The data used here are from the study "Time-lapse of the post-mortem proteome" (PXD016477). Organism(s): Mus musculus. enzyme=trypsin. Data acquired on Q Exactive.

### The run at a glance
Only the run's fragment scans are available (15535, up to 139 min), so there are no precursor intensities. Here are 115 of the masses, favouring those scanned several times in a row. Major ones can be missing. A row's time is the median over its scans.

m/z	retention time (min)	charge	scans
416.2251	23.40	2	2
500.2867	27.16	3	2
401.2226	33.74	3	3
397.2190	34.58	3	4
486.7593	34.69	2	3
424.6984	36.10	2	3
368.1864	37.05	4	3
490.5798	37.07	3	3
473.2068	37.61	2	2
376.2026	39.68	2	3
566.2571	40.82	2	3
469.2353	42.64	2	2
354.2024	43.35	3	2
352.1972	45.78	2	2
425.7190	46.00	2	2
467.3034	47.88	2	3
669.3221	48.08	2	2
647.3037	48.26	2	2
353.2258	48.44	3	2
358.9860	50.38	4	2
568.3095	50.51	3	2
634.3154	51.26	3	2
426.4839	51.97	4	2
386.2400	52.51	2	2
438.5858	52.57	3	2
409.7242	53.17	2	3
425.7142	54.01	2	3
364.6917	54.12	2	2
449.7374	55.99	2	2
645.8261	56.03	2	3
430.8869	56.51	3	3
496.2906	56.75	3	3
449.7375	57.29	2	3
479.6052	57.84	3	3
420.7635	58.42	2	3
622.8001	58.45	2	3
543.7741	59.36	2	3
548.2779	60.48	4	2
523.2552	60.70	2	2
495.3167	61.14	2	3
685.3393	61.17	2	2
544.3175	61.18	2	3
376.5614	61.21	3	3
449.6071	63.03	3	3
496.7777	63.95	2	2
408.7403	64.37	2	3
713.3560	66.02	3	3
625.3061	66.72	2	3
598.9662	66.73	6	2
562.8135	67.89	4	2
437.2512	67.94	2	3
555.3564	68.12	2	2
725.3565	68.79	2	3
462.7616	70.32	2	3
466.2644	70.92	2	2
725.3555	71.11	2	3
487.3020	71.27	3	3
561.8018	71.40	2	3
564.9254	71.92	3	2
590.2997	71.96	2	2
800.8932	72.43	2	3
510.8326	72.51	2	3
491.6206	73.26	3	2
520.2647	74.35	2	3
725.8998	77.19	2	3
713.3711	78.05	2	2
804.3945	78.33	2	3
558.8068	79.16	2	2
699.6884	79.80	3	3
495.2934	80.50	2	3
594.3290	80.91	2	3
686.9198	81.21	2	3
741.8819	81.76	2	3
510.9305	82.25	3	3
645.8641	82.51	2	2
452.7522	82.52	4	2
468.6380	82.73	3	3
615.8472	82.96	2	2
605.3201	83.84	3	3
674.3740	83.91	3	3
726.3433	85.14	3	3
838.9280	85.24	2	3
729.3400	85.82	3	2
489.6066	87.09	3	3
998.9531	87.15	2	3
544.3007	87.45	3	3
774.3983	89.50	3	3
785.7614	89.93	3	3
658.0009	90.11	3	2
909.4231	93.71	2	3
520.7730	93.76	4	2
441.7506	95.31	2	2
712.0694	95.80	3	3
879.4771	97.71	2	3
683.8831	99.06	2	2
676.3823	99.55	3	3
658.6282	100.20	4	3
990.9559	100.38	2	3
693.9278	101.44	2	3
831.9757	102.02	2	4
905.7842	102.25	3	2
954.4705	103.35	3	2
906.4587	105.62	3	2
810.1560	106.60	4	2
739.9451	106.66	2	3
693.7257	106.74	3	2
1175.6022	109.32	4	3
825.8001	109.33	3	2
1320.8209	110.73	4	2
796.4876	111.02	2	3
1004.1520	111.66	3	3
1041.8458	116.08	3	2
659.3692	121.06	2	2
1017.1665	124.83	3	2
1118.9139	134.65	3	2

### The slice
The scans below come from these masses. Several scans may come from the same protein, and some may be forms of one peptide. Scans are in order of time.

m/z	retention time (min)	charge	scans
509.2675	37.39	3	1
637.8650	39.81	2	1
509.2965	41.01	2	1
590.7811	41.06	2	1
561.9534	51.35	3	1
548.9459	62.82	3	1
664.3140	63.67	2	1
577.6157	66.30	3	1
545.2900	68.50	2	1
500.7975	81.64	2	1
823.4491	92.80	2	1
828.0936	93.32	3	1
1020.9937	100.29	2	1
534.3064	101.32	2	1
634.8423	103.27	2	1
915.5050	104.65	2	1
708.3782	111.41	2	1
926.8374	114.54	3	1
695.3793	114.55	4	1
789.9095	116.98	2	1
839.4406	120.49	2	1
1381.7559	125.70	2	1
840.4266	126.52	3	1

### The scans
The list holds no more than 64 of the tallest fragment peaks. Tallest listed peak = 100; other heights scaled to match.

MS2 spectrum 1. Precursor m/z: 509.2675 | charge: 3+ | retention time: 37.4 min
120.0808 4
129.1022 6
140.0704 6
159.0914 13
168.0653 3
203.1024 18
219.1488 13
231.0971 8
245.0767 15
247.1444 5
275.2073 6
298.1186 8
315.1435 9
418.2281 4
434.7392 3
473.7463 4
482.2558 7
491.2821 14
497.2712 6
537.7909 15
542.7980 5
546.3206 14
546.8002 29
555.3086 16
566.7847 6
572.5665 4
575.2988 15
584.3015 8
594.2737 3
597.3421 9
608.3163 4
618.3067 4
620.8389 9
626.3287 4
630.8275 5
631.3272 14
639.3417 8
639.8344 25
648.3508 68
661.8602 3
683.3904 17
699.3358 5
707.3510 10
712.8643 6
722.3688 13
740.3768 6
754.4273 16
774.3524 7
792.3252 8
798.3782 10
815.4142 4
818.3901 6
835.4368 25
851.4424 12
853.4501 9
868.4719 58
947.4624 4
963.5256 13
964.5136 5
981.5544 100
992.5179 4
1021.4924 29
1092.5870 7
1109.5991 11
Peptide: TEWQLNAHRDKK (near certain)
Protein: Collagen alpha-1(XII) chain (Col12a1, Q60847)
Peak annotations: 129.10: y1-18; 159.09: imm. W; 203.10: a2; 231.10: b2; 275.21: y2; 315.14: internal-WQ; 434.74: y7^2; 491.28: y8^2; 546.80: y9-17^2; 555.31: y9^2; 639.34: y10-18^2; 639.83: y10-17^2; 648.35: y10^2; 683.39: y5; 712.86: y11^2; 754.43: y6; 851.44: y7-17; 868.47: y7; 964.51: y8-17; 981.55: y8; 1092.59: y9-17; 1109.60: y9

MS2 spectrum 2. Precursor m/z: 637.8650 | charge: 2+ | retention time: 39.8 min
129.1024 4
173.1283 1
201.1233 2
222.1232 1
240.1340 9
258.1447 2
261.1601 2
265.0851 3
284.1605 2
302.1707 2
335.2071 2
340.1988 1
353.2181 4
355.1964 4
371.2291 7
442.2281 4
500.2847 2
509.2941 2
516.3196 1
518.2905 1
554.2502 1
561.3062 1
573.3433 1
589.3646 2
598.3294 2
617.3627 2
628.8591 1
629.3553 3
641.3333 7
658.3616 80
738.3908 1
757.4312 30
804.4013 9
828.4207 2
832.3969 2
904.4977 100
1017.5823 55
Peptide: EKIFVPNKGSR (near certain)
Protein: Collagen alpha-1(XII) chain (Col12a1, Q60847)
Peak annotations: 240.13: b2-18; 258.14: b2; 261.16: internal-IF; 340.20: internal-PNK; 353.22: b3-18; 371.23: b3; 500.28: b4-18; 509.29: y9^2; 518.29: b4; 561.31: y5; 573.34: y10^2; 617.36: b5; 628.86: precursor-18^2; 629.36: precursor-17^2; 641.33: y6-17; 658.36: y6; 757.43: y7; 904.50: y8; 1017.58: y9

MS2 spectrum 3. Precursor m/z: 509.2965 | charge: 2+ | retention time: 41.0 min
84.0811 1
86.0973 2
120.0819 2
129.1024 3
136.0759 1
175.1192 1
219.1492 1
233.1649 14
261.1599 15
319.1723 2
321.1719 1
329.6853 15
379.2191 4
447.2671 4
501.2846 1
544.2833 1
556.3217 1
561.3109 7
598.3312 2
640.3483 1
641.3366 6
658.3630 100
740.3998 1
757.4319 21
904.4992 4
Against scan 2, the neutral mass is about 257.14 Da lighter. Recurring here: that scan's y5, y6, y7 and y8. Shifted by that mass: that scan's b4 to 261.16 (b2 here).
Peptide: IFVPNKGSR (near certain)
Protein: Collagen alpha-1(XII) chain (Col12a1, Q60847)
Peak annotations: 84.08: imm. K-17; 86.10: imm. L/I; 120.08: imm. F; 175.12: y1; 233.16: a2; 261.16: b2; 319.17: y3; 321.17: y6-17^2; 329.69: y6^2; 379.22: y7^2; 447.27: y4; 544.28: y5-17; 561.31: y5; 640.35: y6-18; 641.34: y6-17; 658.36: y6; 740.40: y7-17; 757.43: y7; 904.50: y8

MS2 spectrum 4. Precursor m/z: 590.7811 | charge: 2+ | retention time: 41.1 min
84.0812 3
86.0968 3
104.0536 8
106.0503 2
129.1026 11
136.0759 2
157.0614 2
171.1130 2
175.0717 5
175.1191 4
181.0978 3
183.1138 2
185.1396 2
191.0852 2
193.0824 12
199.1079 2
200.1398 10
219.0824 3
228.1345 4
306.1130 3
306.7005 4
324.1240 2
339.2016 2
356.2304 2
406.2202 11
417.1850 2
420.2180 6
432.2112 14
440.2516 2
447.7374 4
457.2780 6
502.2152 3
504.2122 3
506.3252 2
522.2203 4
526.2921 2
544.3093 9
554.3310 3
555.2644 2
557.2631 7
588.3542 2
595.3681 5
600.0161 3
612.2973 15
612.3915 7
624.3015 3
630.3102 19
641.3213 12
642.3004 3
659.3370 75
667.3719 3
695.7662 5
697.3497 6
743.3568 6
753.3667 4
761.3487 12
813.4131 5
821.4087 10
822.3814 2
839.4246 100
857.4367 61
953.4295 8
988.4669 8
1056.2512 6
Peptide: NLKTSDPTMSS (near certain)
Protein: Collagen alpha-1(XII) chain (Col12a1, Q60847)
Peak annotations: 84.08: imm. K-17; 86.10: imm. L/I; 104.05: imm. M; 106.05: y1; 171.11: internal-PT-28; 175.07: y2-18; 181.10: internal-PT-18; 191.09: internal-MS-28; 193.08: y2; 199.11: internal-PT; 200.14: a2; 219.08: internal-MS; 228.13: b2; 306.11: y3-18; 324.12: y3; 339.20: b3-17; 356.23: b3; 420.22: b8-18^2; 432.21: internal-KTSD; 440.25: b4-17; 457.28: b4; 504.21: y5-18; 522.22: y5; 544.31: b5; 641.32: b6-18; 659.34: b6; 839.42: b8-18; 857.44: b8; 953.43: y9

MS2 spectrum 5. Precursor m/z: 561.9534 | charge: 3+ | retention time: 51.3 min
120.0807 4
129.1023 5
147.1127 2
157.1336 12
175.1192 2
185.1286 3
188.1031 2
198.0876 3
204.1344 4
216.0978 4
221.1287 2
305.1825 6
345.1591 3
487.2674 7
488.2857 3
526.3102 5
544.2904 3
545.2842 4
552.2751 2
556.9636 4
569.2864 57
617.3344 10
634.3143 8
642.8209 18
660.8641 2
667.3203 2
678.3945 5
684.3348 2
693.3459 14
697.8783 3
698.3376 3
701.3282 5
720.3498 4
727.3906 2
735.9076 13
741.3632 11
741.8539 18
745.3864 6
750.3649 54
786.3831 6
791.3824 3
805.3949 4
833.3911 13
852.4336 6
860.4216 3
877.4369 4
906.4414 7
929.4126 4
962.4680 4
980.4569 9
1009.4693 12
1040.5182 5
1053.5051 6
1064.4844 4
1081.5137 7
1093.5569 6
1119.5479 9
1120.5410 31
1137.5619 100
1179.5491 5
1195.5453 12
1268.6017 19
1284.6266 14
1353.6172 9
Peptide: AINTFPYRGGSTNTGK (near certain)
Protein: Collagen alpha-1(XII) chain (Col12a1, Q60847)
Peak annotations: 120.08: imm. F; 129.10: y1-18; 147.11: y1; 157.13: a2; 185.13: b2; 188.10: internal-NT-28; 198.09: internal-NT-18; 204.13: y2; 216.10: internal-NT; 305.18: y3; 569.29: y11^2; 642.82: y12^2; 684.33: y13-18^2; 693.35: y13^2; 741.36: y14-18^2; 741.85: y14-17^2; 750.36: y14^2; 860.42: y9-17; 1040.52: y10; 1119.55: y11-18; 1120.54: y11-17; 1137.56: y11; 1284.63: y12

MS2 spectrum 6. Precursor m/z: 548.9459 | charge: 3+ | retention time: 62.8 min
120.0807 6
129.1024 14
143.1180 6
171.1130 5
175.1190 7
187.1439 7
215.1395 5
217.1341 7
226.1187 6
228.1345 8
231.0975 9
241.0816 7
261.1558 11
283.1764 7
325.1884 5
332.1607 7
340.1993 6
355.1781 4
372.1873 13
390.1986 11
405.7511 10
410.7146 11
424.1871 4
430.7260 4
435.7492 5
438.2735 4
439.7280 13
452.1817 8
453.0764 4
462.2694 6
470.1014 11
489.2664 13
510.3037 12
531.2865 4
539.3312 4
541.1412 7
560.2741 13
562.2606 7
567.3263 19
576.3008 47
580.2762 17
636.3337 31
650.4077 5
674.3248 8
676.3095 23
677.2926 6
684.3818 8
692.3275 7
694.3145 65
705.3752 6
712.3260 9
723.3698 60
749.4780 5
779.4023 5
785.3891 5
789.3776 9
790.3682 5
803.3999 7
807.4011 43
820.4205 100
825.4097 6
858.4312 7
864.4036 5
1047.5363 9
Peptide: EEGPGKNLPFSVENK (near certain)
Protein: Cytochrome c oxidase subunit 7C, mitochondrial (Cox7c, P17665)
Peak annotations: 120.08: imm. F; 129.10: y1-18; 228.13: internal-NL; 231.10: a2; 241.08: b2-18; 261.16: y2; 283.18: internal-PGK; 325.19: internal-NLP; 332.16: internal-PFS; 340.20: internal-GPGK; 372.19: y3-18; 390.20: y3; 410.71: y7^2; 452.18: b5-18; 489.27: y4; 510.30: internal-PGKNL; 560.27: internal-PFSVE; 576.30: y5; 580.28: b6-18; 694.31: b7-18; 712.33: b7; 723.37: y6; 803.40: y7-17; 807.40: b8-18; 820.42: y7; 825.41: b8

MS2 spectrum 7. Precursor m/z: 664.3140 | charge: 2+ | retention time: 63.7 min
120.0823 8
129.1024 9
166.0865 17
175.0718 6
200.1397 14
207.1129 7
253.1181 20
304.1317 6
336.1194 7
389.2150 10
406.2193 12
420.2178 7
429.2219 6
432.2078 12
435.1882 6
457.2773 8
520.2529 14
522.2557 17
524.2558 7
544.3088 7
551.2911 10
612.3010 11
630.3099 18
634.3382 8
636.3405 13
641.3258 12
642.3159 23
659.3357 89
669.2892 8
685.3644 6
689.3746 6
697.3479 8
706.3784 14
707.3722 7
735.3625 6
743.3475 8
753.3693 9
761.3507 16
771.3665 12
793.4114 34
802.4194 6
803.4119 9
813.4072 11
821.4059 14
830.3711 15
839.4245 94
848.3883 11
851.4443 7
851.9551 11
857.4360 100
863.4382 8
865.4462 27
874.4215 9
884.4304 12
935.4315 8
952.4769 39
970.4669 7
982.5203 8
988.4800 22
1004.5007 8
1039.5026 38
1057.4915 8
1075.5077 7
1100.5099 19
Compared with scan 4, this peptide measures about 147.07 Da heavier. Shared peaks include scan 4's b4, b5, b6 and b8. Moved by the same mass: scan 4's y1 to 253.12 (y2 here), y5 to 669.29 (y6 here).
Peptide: NLKTSDPTMSSF (near certain)
Protein: Collagen alpha-1(XII) chain (Col12a1, Q60847)
Peak annotations: 120.08: imm. F; 166.09: y1; 175.07: internal-SS; 200.14: a2; 253.12: y2; 420.22: b8-18^2; 429.22: b8^2; 432.21: internal-KTSD; 457.28: b4; 544.31: b5; 641.33: b6-18; 659.34: b6; 669.29: y6; 839.42: b8-18; 857.44: b8; 970.47: b9-18; 988.48: b9; 1057.49: b10-18; 1075.51: b10

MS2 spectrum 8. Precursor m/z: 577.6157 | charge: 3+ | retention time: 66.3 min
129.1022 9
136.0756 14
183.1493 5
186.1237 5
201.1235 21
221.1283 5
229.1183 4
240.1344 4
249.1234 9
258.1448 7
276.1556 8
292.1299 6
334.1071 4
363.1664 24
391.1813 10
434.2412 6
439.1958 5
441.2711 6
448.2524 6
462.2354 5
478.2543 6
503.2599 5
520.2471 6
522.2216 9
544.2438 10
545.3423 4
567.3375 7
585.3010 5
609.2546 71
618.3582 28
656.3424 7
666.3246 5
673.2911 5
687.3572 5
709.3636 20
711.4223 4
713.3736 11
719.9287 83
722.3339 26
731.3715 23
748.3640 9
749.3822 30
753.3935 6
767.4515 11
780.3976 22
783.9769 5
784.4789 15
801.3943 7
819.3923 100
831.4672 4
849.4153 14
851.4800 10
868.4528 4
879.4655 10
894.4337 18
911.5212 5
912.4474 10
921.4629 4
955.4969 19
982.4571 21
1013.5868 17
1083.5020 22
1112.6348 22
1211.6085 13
Peptide: DLYQKTYPISMDEK (near certain)
Protein: Apolipoprotein C-II (Apoc2, Q05020)
Peak annotations: 129.10: y1-18; 136.08: imm. Y; 201.12: a2; 229.12: b2; 258.14: y2-18; 276.16: y2; 292.13: internal-YQ; 334.11: internal-SMD; 391.18: y3; 522.22: y4; 544.24: internal-PISMD; 609.25: y5; 673.29: internal-PISMDE; 722.33: y6; 731.37: b6-18; 749.38: b6; 819.39: y7; 894.43: b7-18; 912.45: b7; 982.46: y8; 1083.50: y9; 1211.61: y10

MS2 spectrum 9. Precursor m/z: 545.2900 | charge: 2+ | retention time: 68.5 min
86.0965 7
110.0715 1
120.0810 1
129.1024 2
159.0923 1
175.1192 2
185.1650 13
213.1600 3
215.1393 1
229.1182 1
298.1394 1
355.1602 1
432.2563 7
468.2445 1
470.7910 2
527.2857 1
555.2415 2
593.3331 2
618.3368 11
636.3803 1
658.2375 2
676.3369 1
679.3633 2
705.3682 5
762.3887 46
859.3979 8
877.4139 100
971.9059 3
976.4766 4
Peptide: LVDGSWSIGR (near certain)
Protein: Collagen alpha-1(XII) chain (Col12a1, Q60847) (or a close relative)
Peak annotations: 86.10: imm. L/I; 159.09: imm. W; 175.12: y1; 185.17: a2; 213.16: b2; 432.26: y4; 618.34: y5; 705.37: y6; 762.39: y7; 859.40: y8-18; 877.41: y8; 976.48: y9

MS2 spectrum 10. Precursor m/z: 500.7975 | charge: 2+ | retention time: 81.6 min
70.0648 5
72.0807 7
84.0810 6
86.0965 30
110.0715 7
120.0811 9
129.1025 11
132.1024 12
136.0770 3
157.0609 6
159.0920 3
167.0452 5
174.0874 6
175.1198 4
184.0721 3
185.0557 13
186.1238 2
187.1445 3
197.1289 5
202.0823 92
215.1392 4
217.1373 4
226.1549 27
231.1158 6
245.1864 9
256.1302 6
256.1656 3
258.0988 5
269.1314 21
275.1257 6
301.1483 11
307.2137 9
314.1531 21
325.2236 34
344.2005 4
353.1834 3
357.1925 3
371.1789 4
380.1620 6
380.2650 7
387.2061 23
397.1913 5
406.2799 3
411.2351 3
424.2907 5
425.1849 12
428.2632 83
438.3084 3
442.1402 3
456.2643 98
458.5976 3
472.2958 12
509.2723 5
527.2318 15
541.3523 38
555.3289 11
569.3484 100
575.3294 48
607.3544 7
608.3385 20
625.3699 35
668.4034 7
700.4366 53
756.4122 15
Peptide: SNVPKVMIL (near certain)
Protein: Collagen alpha-1(XII) chain (Col12a1, Q60847)
Peak annotations: 70.06: imm. P; 72.08: imm. V; 84.08: imm. K-17; 86.10: imm. L/I; 132.10: y1; 174.09: a2; 184.07: b2-18; 185.06: b2-17; 202.08: b2; 245.19: y2; 301.15: b3; 325.22: internal-VPK; 344.20: internal-VMI; 424.29: internal-VPKV; 456.26: internal-PKVM; 472.30: internal-KVMI; 509.27: b5-17; 569.35: internal-PKVMI; 607.35: b6-18; 608.34: b6-17; 625.37: b6; 700.44: y6; 756.41: b7

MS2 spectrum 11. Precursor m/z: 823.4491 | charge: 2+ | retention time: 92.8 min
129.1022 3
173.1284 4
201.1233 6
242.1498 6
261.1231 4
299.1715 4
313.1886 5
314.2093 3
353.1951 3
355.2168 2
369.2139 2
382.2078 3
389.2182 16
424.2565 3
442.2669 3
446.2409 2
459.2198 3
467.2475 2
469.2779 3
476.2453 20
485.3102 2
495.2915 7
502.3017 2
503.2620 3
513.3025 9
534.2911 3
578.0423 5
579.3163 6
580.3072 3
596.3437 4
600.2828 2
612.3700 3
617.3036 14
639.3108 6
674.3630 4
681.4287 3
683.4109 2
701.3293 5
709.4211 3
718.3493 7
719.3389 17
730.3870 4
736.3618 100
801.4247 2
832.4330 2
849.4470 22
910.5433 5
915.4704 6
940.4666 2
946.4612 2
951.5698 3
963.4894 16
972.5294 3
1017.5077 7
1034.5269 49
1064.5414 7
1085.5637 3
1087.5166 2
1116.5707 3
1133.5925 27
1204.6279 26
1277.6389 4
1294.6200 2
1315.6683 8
Peptide: SLLQAVANLPYKGGNT (near certain)
Protein: Collagen alpha-1(XII) chain (Col12a1, Q60847)
Peak annotations: 173.13: a2; 201.12: b2; 242.15: internal-LQ; 261.12: internal-PY; 299.17: internal-QAV; 313.19: internal-LQA; 314.21: b3; 389.22: internal-PYK; 424.26: b4-18; 442.27: b4; 446.24: internal-PYKG; 459.22: y5-17; 476.25: y5; 485.31: a5; 495.29: b5-18; 502.30: internal-LPYK; 503.26: internal-PYKGG; 513.30: b5; 612.37: b6; 617.30: internal-PYKGGN; 639.31: y6; 683.41: b7; 718.35: y7-18; 719.34: y7-17; 736.36: y7; 849.45: y8; 910.54: b9; 946.46: y9-17; 963.49: y9; 1017.51: y10-17; 1034.53: y10; 1116.57: y11-17; 1133.59: y11; 1204.63: y12; 1315.67: y13-17

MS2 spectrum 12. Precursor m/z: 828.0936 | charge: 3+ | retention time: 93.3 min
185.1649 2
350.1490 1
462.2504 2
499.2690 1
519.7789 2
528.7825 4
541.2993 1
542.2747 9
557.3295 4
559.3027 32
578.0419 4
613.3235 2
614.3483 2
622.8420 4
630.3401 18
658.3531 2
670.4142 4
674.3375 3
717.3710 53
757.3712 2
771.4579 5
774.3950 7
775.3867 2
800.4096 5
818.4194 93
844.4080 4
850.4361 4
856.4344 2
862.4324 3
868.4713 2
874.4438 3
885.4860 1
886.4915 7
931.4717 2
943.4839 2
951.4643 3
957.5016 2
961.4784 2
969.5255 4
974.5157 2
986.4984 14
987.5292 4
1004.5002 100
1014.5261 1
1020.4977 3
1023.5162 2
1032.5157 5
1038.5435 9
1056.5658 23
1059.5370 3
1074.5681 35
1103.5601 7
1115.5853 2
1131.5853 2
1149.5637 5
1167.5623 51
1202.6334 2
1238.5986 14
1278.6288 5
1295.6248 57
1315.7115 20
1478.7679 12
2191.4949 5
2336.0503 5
Peptide: LVTKDITDTSIGAYWTSAPGMVR (near certain)
Protein: Collagen alpha-1(XII) chain (Col12a1, Q60847)
Peak annotations: 185.16: a2; 350.15: internal-YW; 462.25: y4; 528.78: b10-18^2; 542.27: y5-17; 557.33: b5; 559.30: y5; 622.84: b12^2; 630.34: y6; 658.35: b13^2; 670.41: b6; 717.37: y7; 757.37: y21^3; 771.46: b7; 800.41: y8-18; 818.42: y8; 868.47: b8-18; 874.44: b16-18^2; 886.49: b8; 969.53: b9-18; 987.53: b9; 1004.50: y9; 1056.57: b10-18; 1074.57: b10; 1167.56: y10; 1238.60: y11; 1295.62: y12; 1315.71: b13; 1478.77: b14

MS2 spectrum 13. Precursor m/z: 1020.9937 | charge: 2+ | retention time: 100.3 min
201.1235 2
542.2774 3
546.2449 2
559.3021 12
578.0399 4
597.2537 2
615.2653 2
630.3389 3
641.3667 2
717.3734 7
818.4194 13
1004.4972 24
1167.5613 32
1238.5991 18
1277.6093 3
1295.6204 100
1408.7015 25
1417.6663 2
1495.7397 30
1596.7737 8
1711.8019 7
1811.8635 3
Against scan 12, this peptide measures about 441.29 Da lighter. Shared peaks include scan 12's y5, y6, y7, y8, y9, y10, y11 and y12. Moved by the same mass: scan 12's b9 to 546.24 (b5 here).
Peptide: DITDTSIGAYWTSAPGMVR (near certain)
Protein: Collagen alpha-1(XII) chain (Col12a1, Q60847)
Peak annotations: 201.12: a2; 542.28: y5-17; 546.24: b5; 559.30: y5; 615.27: b6-18; 630.34: y6; 717.37: y7; 818.42: y8; 1004.50: y9; 1167.56: y10; 1238.60: y11; 1277.61: y12-18; 1295.62: y12; 1408.70: y13; 1495.74: y14; 1596.77: y15; 1711.80: y16

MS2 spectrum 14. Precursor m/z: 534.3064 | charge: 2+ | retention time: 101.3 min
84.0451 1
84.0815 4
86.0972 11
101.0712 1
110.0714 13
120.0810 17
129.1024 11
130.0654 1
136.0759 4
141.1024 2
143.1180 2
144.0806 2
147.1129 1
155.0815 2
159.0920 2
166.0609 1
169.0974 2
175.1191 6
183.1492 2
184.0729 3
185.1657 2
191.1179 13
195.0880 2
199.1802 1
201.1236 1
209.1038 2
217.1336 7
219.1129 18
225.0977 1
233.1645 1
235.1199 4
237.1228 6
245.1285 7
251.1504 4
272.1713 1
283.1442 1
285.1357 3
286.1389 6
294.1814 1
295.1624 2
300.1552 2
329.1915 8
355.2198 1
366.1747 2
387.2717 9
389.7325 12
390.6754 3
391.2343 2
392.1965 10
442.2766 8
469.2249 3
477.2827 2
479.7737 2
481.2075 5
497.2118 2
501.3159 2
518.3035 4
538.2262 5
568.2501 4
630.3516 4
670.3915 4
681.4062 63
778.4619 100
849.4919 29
Peptide: FAAPFFIVR (near certain)
Protein: Cytochrome c oxidase subunit 7C, mitochondrial (Cox7c, P17665)
Peak annotations: 86.10: imm. L/I; 120.08: imm. F; 141.10: internal-AP-28; 169.10: internal-AP; 175.12: y1; 191.12: a2; 217.13: internal-PF-28; 219.11: b2; 245.13: internal-PF; 387.27: y3; 389.73: y6^2; 392.20: internal-PFF; 681.41: y5; 778.46: y6; 849.49: y7

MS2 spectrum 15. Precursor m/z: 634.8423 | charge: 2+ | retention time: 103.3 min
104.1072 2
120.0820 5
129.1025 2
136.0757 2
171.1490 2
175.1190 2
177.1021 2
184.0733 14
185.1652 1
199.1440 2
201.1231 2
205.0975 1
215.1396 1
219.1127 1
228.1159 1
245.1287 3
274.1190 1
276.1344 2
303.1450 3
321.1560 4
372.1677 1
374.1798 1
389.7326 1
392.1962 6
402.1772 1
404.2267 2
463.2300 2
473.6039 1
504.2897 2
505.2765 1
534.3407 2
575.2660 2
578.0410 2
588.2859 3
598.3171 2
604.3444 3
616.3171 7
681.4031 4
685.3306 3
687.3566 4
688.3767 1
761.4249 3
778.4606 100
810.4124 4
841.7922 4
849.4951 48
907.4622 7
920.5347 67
Compared with scan 14, this peptide measures about 201.07 Da heavier. Recurring here: scan 14's y1, y5, y6, y6^2 and y7.
Peptide: GSGFAAPFFIVR (near certain)
Protein: Cytochrome c oxidase subunit 7C, mitochondrial (Cox7c, P17665)
Peak annotations: 120.08: imm. F; 175.12: y1; 177.10: internal-GF-28; 184.07: b3-18; 205.10: internal-GF; 219.11: internal-FA; 245.13: internal-PF; 276.13: internal-GFA; 389.73: y6^2; 392.20: internal-PFF; 402.18: b5-18; 463.23: internal-APFF; 534.34: y4; 588.29: b7; 681.40: y5; 761.42: y6-17; 778.46: y6; 849.50: y7; 920.53: y8

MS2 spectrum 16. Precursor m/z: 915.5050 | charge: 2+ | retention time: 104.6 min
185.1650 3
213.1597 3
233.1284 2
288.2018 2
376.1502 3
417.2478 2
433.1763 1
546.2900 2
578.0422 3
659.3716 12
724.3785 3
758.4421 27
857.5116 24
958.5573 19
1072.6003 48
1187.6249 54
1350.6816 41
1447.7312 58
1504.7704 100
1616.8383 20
Peptide: LVLGPYDNTVVLEELR (near certain)
Protein: Collagen alpha-1(XII) chain (Col12a1, Q60847)
Peak annotations: 185.17: a2; 213.16: b2; 288.20: y2; 376.15: internal-PYD; 417.25: y3; 546.29: y4; 659.37: y5; 724.38: y12^2; 758.44: y6; 857.51: y7; 958.56: y8; 1072.60: y9; 1187.62: y10; 1350.68: y11; 1447.73: y12; 1504.77: y13

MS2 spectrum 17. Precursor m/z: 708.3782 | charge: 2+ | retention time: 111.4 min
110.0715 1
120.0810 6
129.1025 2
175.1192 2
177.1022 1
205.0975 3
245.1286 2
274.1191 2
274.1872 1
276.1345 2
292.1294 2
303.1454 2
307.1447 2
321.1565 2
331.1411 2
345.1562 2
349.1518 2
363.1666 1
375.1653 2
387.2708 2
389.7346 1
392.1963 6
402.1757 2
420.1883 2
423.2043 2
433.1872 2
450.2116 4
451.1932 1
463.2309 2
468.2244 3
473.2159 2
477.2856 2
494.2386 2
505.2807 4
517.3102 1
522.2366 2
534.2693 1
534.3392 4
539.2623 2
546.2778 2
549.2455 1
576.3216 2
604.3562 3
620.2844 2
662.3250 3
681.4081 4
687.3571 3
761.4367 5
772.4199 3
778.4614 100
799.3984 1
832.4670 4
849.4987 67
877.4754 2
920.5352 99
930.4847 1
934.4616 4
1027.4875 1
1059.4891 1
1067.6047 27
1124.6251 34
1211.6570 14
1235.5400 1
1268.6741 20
Relative to scan 15, the neutral mass is about 147.07 Da heavier. The peaks in common include that scan's y1, y4, y5, y6, y6^2, y7 and y8.
Peptide: FGSGFAAPFFIVR (near certain)
Protein: Cytochrome c oxidase subunit 7C, mitochondrial (Cox7c, P17665)
Peak annotations: 120.08: imm. F; 175.12: y1; 177.10: a2; 205.10: b2; 245.13: internal-PF; 274.12: b3-18; 274.19: y2; 276.13: internal-GFA; 292.13: b3; 321.16: a4; 331.14: b4-18; 349.15: b4; 363.17: internal-SGFA; 387.27: y3; 389.73: y6^2; 392.20: internal-PFF; 463.23: internal-APFF; 505.28: internal-PFFI; 517.31: y4-17; 534.34: y4; 549.25: b6-18; 620.28: b7-18; 681.41: y5; 761.44: y6-17; 778.46: y6; 832.47: y7-17; 849.50: y7; 920.54: y8; 1067.60: y9; 1124.63: y10; 1211.66: y11; 1268.67: y12

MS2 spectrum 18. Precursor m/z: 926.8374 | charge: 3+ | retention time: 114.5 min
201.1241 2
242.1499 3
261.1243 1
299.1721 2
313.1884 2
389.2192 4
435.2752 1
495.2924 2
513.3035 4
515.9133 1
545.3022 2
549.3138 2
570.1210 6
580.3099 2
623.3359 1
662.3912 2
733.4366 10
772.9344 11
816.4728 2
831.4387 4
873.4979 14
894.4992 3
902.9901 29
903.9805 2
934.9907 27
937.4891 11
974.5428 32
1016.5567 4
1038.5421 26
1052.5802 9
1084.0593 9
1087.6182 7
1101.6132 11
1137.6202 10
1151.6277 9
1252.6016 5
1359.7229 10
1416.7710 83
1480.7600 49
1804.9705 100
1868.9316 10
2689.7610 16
Peptide: SLLQAVANLPYKGGNTLTGM[+15.9949]ALNFIR (very likely)
Protein: Collagen alpha-1(XII) chain (Col12a1, Q60847)
Peak annotations: 201.12: b2; 242.15: internal-AVA; 299.17: internal-QAV; 313.19: internal-LQA; 389.22: internal-PYK; 435.28: y3; 495.29: b5-18; 513.30: b5; 549.31: y4; 662.39: y5; 733.44: y6; 816.47: y7-64; 873.50: y8-64; 902.99: y17-64^2; 934.99: y17^2; 937.49: y8; 974.54: y9-64; 1038.54: y9; 1084.06: y20^2; 1151.63: y10; 1416.77: y14-64; 1480.76: y14; 1804.97: y17-64

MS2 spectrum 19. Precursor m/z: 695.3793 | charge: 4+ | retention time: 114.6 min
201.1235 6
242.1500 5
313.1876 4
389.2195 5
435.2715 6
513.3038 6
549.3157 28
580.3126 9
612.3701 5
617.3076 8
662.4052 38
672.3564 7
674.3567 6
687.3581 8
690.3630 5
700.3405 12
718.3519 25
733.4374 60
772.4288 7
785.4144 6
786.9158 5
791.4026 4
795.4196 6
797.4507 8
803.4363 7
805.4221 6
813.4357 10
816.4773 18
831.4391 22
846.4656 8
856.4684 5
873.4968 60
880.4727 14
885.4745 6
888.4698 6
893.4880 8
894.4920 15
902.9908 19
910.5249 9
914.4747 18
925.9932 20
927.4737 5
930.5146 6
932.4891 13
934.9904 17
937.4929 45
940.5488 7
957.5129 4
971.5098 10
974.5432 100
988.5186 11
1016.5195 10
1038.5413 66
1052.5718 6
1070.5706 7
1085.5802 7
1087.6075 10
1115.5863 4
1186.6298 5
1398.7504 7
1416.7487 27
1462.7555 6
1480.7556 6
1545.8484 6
Same neutral mass as scan 18, in a different charge state and at about the same time. Shared peaks include scan 18's y3, y4, y5, y6, y8, y9, y14 and y17^2.
Peptide: SLLQAVANLPYKGGNTLTGM[+15.9949]ALNFIR (near certain)
Protein: Collagen alpha-1(XII) chain (Col12a1, Q60847)
Peak annotations: 201.12: b2; 242.15: internal-AVA; 313.19: internal-LQA; 389.22: internal-PYK; 435.27: y3; 513.30: b5; 549.32: y4; 612.37: b6; 617.31: internal-PYKGGN; 662.41: y5; 733.44: y6; 797.45: b8; 816.48: y7-64; 873.50: y8-64; 880.47: y7; 902.99: y17-64^2; 925.99: y17-18^2; 934.99: y17^2; 937.49: y8; 974.54: y9-64; 1038.54: y9; 1115.59: b22^2; 1462.76: y14-18; 1480.76: y14

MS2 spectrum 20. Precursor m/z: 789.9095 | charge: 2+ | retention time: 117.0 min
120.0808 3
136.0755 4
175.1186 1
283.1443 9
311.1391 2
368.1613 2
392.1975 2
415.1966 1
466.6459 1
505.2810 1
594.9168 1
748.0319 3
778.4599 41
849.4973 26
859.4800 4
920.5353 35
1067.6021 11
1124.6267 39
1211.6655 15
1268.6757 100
Against scan 17, the neutral mass is about 163.06 Da heavier. Recurring here: that scan's y1, y6, y7, y8, y9, y10, y11 and y12. Moved by the same mass: that scan's b2 to 368.16 (b3 here).
Peptide: YFGSGFAAPFFIVR (near certain)
Protein: Cytochrome c oxidase subunit 7C, mitochondrial (Cox7c, P17665)
Peak annotations: 120.08: imm. F; 136.08: imm. Y; 175.12: y1; 283.14: a2; 311.14: b2; 368.16: b3; 392.20: internal-PFF; 505.28: internal-PFFI; 778.46: y6; 849.50: y7; 920.54: y8; 1067.60: y9; 1124.63: y10; 1211.67: y11; 1268.68: y12

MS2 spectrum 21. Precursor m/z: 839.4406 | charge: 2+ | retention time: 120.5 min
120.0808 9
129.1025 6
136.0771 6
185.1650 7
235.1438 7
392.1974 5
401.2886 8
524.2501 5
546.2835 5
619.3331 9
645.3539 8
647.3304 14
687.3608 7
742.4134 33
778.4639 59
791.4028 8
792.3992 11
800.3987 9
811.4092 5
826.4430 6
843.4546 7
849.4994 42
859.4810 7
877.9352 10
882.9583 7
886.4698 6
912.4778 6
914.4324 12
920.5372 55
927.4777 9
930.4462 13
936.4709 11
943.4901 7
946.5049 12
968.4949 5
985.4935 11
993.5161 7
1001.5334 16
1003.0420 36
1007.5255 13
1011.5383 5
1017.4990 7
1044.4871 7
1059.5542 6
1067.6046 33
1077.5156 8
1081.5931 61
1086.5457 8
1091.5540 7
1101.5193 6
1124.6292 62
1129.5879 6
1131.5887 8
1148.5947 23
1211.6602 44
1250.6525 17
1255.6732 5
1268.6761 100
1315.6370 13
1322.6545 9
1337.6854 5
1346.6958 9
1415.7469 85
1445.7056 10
Compared with scan 20, this peptide measures about 99.06 Da heavier. The peaks in common include scan 20's y6, y7, y8, y9, y10, y11 and y12.
Peptide: VYFGSGFAAPFFIVR (near certain)
Protein: Cytochrome c oxidase subunit 7C, mitochondrial (Cox7c, P17665)
Peak annotations: 120.08: imm. F; 136.08: imm. Y; 235.14: a2; 392.20: b3-18; 778.46: y6; 849.50: y7; 920.54: y8; 1067.60: y9; 1124.63: y10; 1211.66: y11; 1268.68: y12; 1415.75: y13

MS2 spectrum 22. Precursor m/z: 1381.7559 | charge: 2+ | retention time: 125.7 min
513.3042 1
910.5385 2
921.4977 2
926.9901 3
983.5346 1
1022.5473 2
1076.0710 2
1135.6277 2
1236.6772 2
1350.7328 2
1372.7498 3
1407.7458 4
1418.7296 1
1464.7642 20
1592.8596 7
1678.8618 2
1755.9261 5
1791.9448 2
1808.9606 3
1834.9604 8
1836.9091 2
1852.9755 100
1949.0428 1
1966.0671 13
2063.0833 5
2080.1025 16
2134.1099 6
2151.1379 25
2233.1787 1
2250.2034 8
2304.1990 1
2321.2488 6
Compared with scan 19, the neutral mass is about 15.99 Da lighter. Recurring here: scan 19's b5. Shifted by that mass, divided by the ion's charge: scan 19's y8 to 921.50, y9 to 1022.55, y14 to 1464.76, y17^2 to 926.99.
Peptide: SLLQAVANLPYKGGNTLTGMALNFIR (near certain)
Protein: Collagen alpha-1(XII) chain (Col12a1, Q60847)
Peak annotations: 513.30: b5; 910.54: b9; 921.50: y8; 926.99: y17^2; 983.53: y18^2; 1022.55: y9; 1076.07: y20^2; 1135.63: y10; 1236.68: y11; 1350.73: y12; 1372.75: precursor-18^2; 1407.75: y13; 1464.76: y14; 1592.86: y15; 1755.93: y16; 1834.96: y17-18; 1852.98: y17; 1949.04: y18-17; 1966.07: y18; 2063.08: y19-17; 2080.10: y19; 2134.11: y20-17; 2151.14: y20; 2233.18: y21-17; 2250.20: y21; 2321.25: y22

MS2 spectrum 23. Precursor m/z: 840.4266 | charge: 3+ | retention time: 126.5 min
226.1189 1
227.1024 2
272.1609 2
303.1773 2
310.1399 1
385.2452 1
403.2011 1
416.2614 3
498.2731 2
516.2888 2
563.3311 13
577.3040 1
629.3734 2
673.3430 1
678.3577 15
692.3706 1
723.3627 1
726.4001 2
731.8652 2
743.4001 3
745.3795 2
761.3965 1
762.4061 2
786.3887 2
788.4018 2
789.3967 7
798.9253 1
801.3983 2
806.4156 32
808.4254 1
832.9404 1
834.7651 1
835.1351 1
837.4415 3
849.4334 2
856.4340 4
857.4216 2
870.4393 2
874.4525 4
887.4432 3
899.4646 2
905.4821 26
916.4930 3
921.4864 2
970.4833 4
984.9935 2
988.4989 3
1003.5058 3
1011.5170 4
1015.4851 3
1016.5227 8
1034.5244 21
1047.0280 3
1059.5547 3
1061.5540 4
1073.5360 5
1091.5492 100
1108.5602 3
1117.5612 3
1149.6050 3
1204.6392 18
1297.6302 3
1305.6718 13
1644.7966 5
Peptide: TGILMLNMGGPETLGEVQDFLQR (near certain)
Protein: Ferrochelatase, mitochondrial (Fech, P22315)
Peak annotations: 227.10: internal-PE; 272.16: b3; 303.18: y2; 385.25: b4; 416.26: y3; 498.27: b5-18; 516.29: b5; 563.33: y4; 629.37: b6; 678.36: y5; 786.39: y14-17^2; 788.40: y6-18; 789.40: y6-17; 806.42: y6; 856.43: b8-18; 857.42: b8-17; 874.45: b8; 905.48: y7; 970.48: b10-18; 988.50: b10; 1016.52: y8-18; 1034.52: y8; 1073.54: y9-18; 1091.55: y9; 1204.64: y10; 1297.63: b13-18; 1305.67: y11

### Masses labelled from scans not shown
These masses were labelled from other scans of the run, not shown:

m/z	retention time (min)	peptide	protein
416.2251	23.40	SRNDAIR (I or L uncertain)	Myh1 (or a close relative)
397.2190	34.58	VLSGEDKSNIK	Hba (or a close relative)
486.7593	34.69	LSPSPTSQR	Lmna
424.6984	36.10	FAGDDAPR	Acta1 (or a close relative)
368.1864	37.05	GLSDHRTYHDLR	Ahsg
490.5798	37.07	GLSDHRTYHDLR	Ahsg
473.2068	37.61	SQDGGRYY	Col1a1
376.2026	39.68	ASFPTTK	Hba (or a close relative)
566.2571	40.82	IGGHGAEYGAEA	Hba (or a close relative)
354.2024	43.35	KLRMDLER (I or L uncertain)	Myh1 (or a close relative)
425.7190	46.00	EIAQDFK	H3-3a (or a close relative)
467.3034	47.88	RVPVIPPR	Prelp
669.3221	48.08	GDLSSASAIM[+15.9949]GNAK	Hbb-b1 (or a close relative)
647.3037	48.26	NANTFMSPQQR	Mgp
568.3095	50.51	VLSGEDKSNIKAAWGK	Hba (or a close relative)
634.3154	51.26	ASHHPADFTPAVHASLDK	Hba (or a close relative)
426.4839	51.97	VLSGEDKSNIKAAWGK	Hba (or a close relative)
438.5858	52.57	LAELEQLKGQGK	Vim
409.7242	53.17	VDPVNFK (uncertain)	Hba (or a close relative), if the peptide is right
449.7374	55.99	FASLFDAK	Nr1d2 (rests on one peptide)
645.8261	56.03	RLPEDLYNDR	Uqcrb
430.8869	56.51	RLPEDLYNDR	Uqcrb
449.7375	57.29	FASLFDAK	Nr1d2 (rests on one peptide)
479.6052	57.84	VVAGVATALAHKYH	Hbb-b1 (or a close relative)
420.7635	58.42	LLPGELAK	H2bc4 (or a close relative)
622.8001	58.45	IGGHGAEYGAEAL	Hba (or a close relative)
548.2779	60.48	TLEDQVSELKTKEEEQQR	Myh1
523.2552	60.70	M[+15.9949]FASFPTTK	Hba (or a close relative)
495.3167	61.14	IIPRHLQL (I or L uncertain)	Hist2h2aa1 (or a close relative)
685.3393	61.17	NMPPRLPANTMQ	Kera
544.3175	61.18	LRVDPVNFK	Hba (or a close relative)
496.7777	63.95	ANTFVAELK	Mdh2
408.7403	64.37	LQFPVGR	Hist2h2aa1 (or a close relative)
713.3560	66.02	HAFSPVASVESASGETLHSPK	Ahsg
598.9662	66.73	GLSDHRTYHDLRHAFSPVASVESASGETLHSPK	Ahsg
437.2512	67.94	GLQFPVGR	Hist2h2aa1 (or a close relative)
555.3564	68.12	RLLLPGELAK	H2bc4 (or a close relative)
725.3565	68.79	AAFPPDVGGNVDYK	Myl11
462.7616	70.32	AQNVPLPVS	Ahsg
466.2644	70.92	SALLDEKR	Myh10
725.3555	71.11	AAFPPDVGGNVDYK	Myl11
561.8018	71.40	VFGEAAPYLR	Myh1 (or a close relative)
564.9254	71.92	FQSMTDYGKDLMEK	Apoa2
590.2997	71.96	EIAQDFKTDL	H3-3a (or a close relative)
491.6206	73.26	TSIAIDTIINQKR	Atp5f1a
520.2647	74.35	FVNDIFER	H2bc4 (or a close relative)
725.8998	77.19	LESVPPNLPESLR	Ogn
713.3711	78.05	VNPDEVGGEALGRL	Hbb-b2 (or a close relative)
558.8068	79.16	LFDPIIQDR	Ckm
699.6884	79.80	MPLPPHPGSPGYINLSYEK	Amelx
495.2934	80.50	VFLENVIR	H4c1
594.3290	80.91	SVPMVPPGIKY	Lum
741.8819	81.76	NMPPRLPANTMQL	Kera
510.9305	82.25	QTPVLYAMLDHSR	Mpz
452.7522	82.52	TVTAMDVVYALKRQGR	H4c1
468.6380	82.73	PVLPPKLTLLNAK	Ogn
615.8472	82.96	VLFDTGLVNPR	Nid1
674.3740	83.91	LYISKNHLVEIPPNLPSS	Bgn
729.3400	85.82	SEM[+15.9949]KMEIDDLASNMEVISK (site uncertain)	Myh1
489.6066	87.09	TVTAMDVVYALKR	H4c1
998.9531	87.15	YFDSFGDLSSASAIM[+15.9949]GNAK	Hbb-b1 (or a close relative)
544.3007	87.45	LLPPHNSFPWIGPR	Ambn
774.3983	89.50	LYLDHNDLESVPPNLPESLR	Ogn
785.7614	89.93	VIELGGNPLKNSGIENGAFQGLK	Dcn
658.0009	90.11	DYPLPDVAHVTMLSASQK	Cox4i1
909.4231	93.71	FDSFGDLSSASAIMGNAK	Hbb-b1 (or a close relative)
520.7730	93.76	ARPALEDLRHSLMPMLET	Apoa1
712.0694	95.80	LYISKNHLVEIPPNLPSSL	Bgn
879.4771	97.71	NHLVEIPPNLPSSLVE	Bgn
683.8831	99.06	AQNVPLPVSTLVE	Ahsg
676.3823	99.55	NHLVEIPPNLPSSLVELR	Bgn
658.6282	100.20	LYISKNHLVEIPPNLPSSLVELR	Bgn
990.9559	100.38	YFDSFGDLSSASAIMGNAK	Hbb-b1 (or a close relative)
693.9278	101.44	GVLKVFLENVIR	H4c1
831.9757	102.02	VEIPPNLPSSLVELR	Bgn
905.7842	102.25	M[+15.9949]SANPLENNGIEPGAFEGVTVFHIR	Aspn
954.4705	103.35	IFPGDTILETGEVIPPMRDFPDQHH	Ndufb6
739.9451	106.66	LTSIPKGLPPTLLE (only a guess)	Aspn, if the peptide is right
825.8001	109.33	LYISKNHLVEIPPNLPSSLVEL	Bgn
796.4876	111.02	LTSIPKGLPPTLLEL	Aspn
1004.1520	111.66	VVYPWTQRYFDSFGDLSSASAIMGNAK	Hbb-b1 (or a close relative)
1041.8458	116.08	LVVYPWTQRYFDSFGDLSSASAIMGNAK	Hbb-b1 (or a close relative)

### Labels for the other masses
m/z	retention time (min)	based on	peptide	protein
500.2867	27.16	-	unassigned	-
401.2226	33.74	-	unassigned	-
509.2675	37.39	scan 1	TEWQLNAHRDKK	Col12a1
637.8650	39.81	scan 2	EKIFVPNKGSR	Col12a1
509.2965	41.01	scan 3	IFVPNKGSR	Col12a1
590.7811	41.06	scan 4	NLKTSDPTMSS	Col12a1
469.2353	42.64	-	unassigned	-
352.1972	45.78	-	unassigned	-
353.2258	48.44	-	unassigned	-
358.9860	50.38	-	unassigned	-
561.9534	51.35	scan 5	AINTFPYRGGSTNTGK	Col12a1
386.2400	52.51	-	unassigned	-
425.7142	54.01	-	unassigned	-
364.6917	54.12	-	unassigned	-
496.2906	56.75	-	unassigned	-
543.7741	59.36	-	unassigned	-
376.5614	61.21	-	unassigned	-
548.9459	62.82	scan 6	EEGPGKNLPFSVENK	Cox7c
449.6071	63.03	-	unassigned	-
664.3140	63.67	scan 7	NLKTSDPTMSSF	Col12a1
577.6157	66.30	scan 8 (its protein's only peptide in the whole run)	DLYQKTYPISMDEK	Apoc2 (rests on one peptide)
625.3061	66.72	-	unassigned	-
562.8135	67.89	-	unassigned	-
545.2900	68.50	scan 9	LVDGSWSIGR	Col12a1 (or a close relative)
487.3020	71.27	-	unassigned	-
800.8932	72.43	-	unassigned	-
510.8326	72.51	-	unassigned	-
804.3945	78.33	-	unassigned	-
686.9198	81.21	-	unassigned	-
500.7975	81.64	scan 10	SNVPKVMIL	Col12a1
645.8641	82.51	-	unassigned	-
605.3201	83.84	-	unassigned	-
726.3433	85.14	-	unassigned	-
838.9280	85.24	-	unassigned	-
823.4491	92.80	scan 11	SLLQAVANLPYKGGNT	Col12a1
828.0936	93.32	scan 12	LVTKDITDTSIGAYWTSAPGMVR	Col12a1
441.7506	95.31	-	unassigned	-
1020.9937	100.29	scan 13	DITDTSIGAYWTSAPGMVR	Col12a1
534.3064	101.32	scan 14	FAAPFFIVR	Cox7c
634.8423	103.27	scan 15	GSGFAAPFFIVR	Cox7c
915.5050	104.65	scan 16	LVLGPYDNTVVLEELR	Col12a1
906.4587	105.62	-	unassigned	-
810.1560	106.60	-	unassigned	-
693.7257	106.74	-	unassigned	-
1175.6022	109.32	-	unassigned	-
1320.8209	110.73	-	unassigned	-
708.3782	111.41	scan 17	FGSGFAAPFFIVR	Cox7c
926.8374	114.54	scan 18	SLLQAVANLPYKGGNTLTGM[+15.9949]ALNFIR	Col12a1
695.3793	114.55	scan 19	SLLQAVANLPYKGGNTLTGM[+15.9949]ALNFIR	Col12a1
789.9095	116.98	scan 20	YFGSGFAAPFFIVR	Cox7c
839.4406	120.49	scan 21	VYFGSGFAAPFFIVR	Cox7c
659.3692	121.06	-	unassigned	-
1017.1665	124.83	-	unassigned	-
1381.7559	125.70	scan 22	SLLQAVANLPYKGGNTLTGMALNFIR	Col12a1
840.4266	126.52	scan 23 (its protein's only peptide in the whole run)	TGILMLNMGGPETLGEVQDFLQR	Fech (rests on one peptide)
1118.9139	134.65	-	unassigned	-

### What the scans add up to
- Scans 1, 2, 3, 4, 5, 7, 9, 10, 11, 12, 13, 16, 18, 19 and 22: 13 peptides of Collagen alpha-1(XII) chain (Col12a1, Q60847). These scans cover residues 506-521, 528-547, 911-933, 1092-1103, 1133-1148, 1203-1212 and 1249-1286 of its 3120 residues. 1 of the peptides could also come from a close relative.
- Scans 6, 14, 15, 17, 20 and 21: 6 peptides of Cytochrome c oxidase subunit 7C, mitochondrial (Cox7c, P17665). These scans cover residues 20-34 and 43-57 of its 63 residues.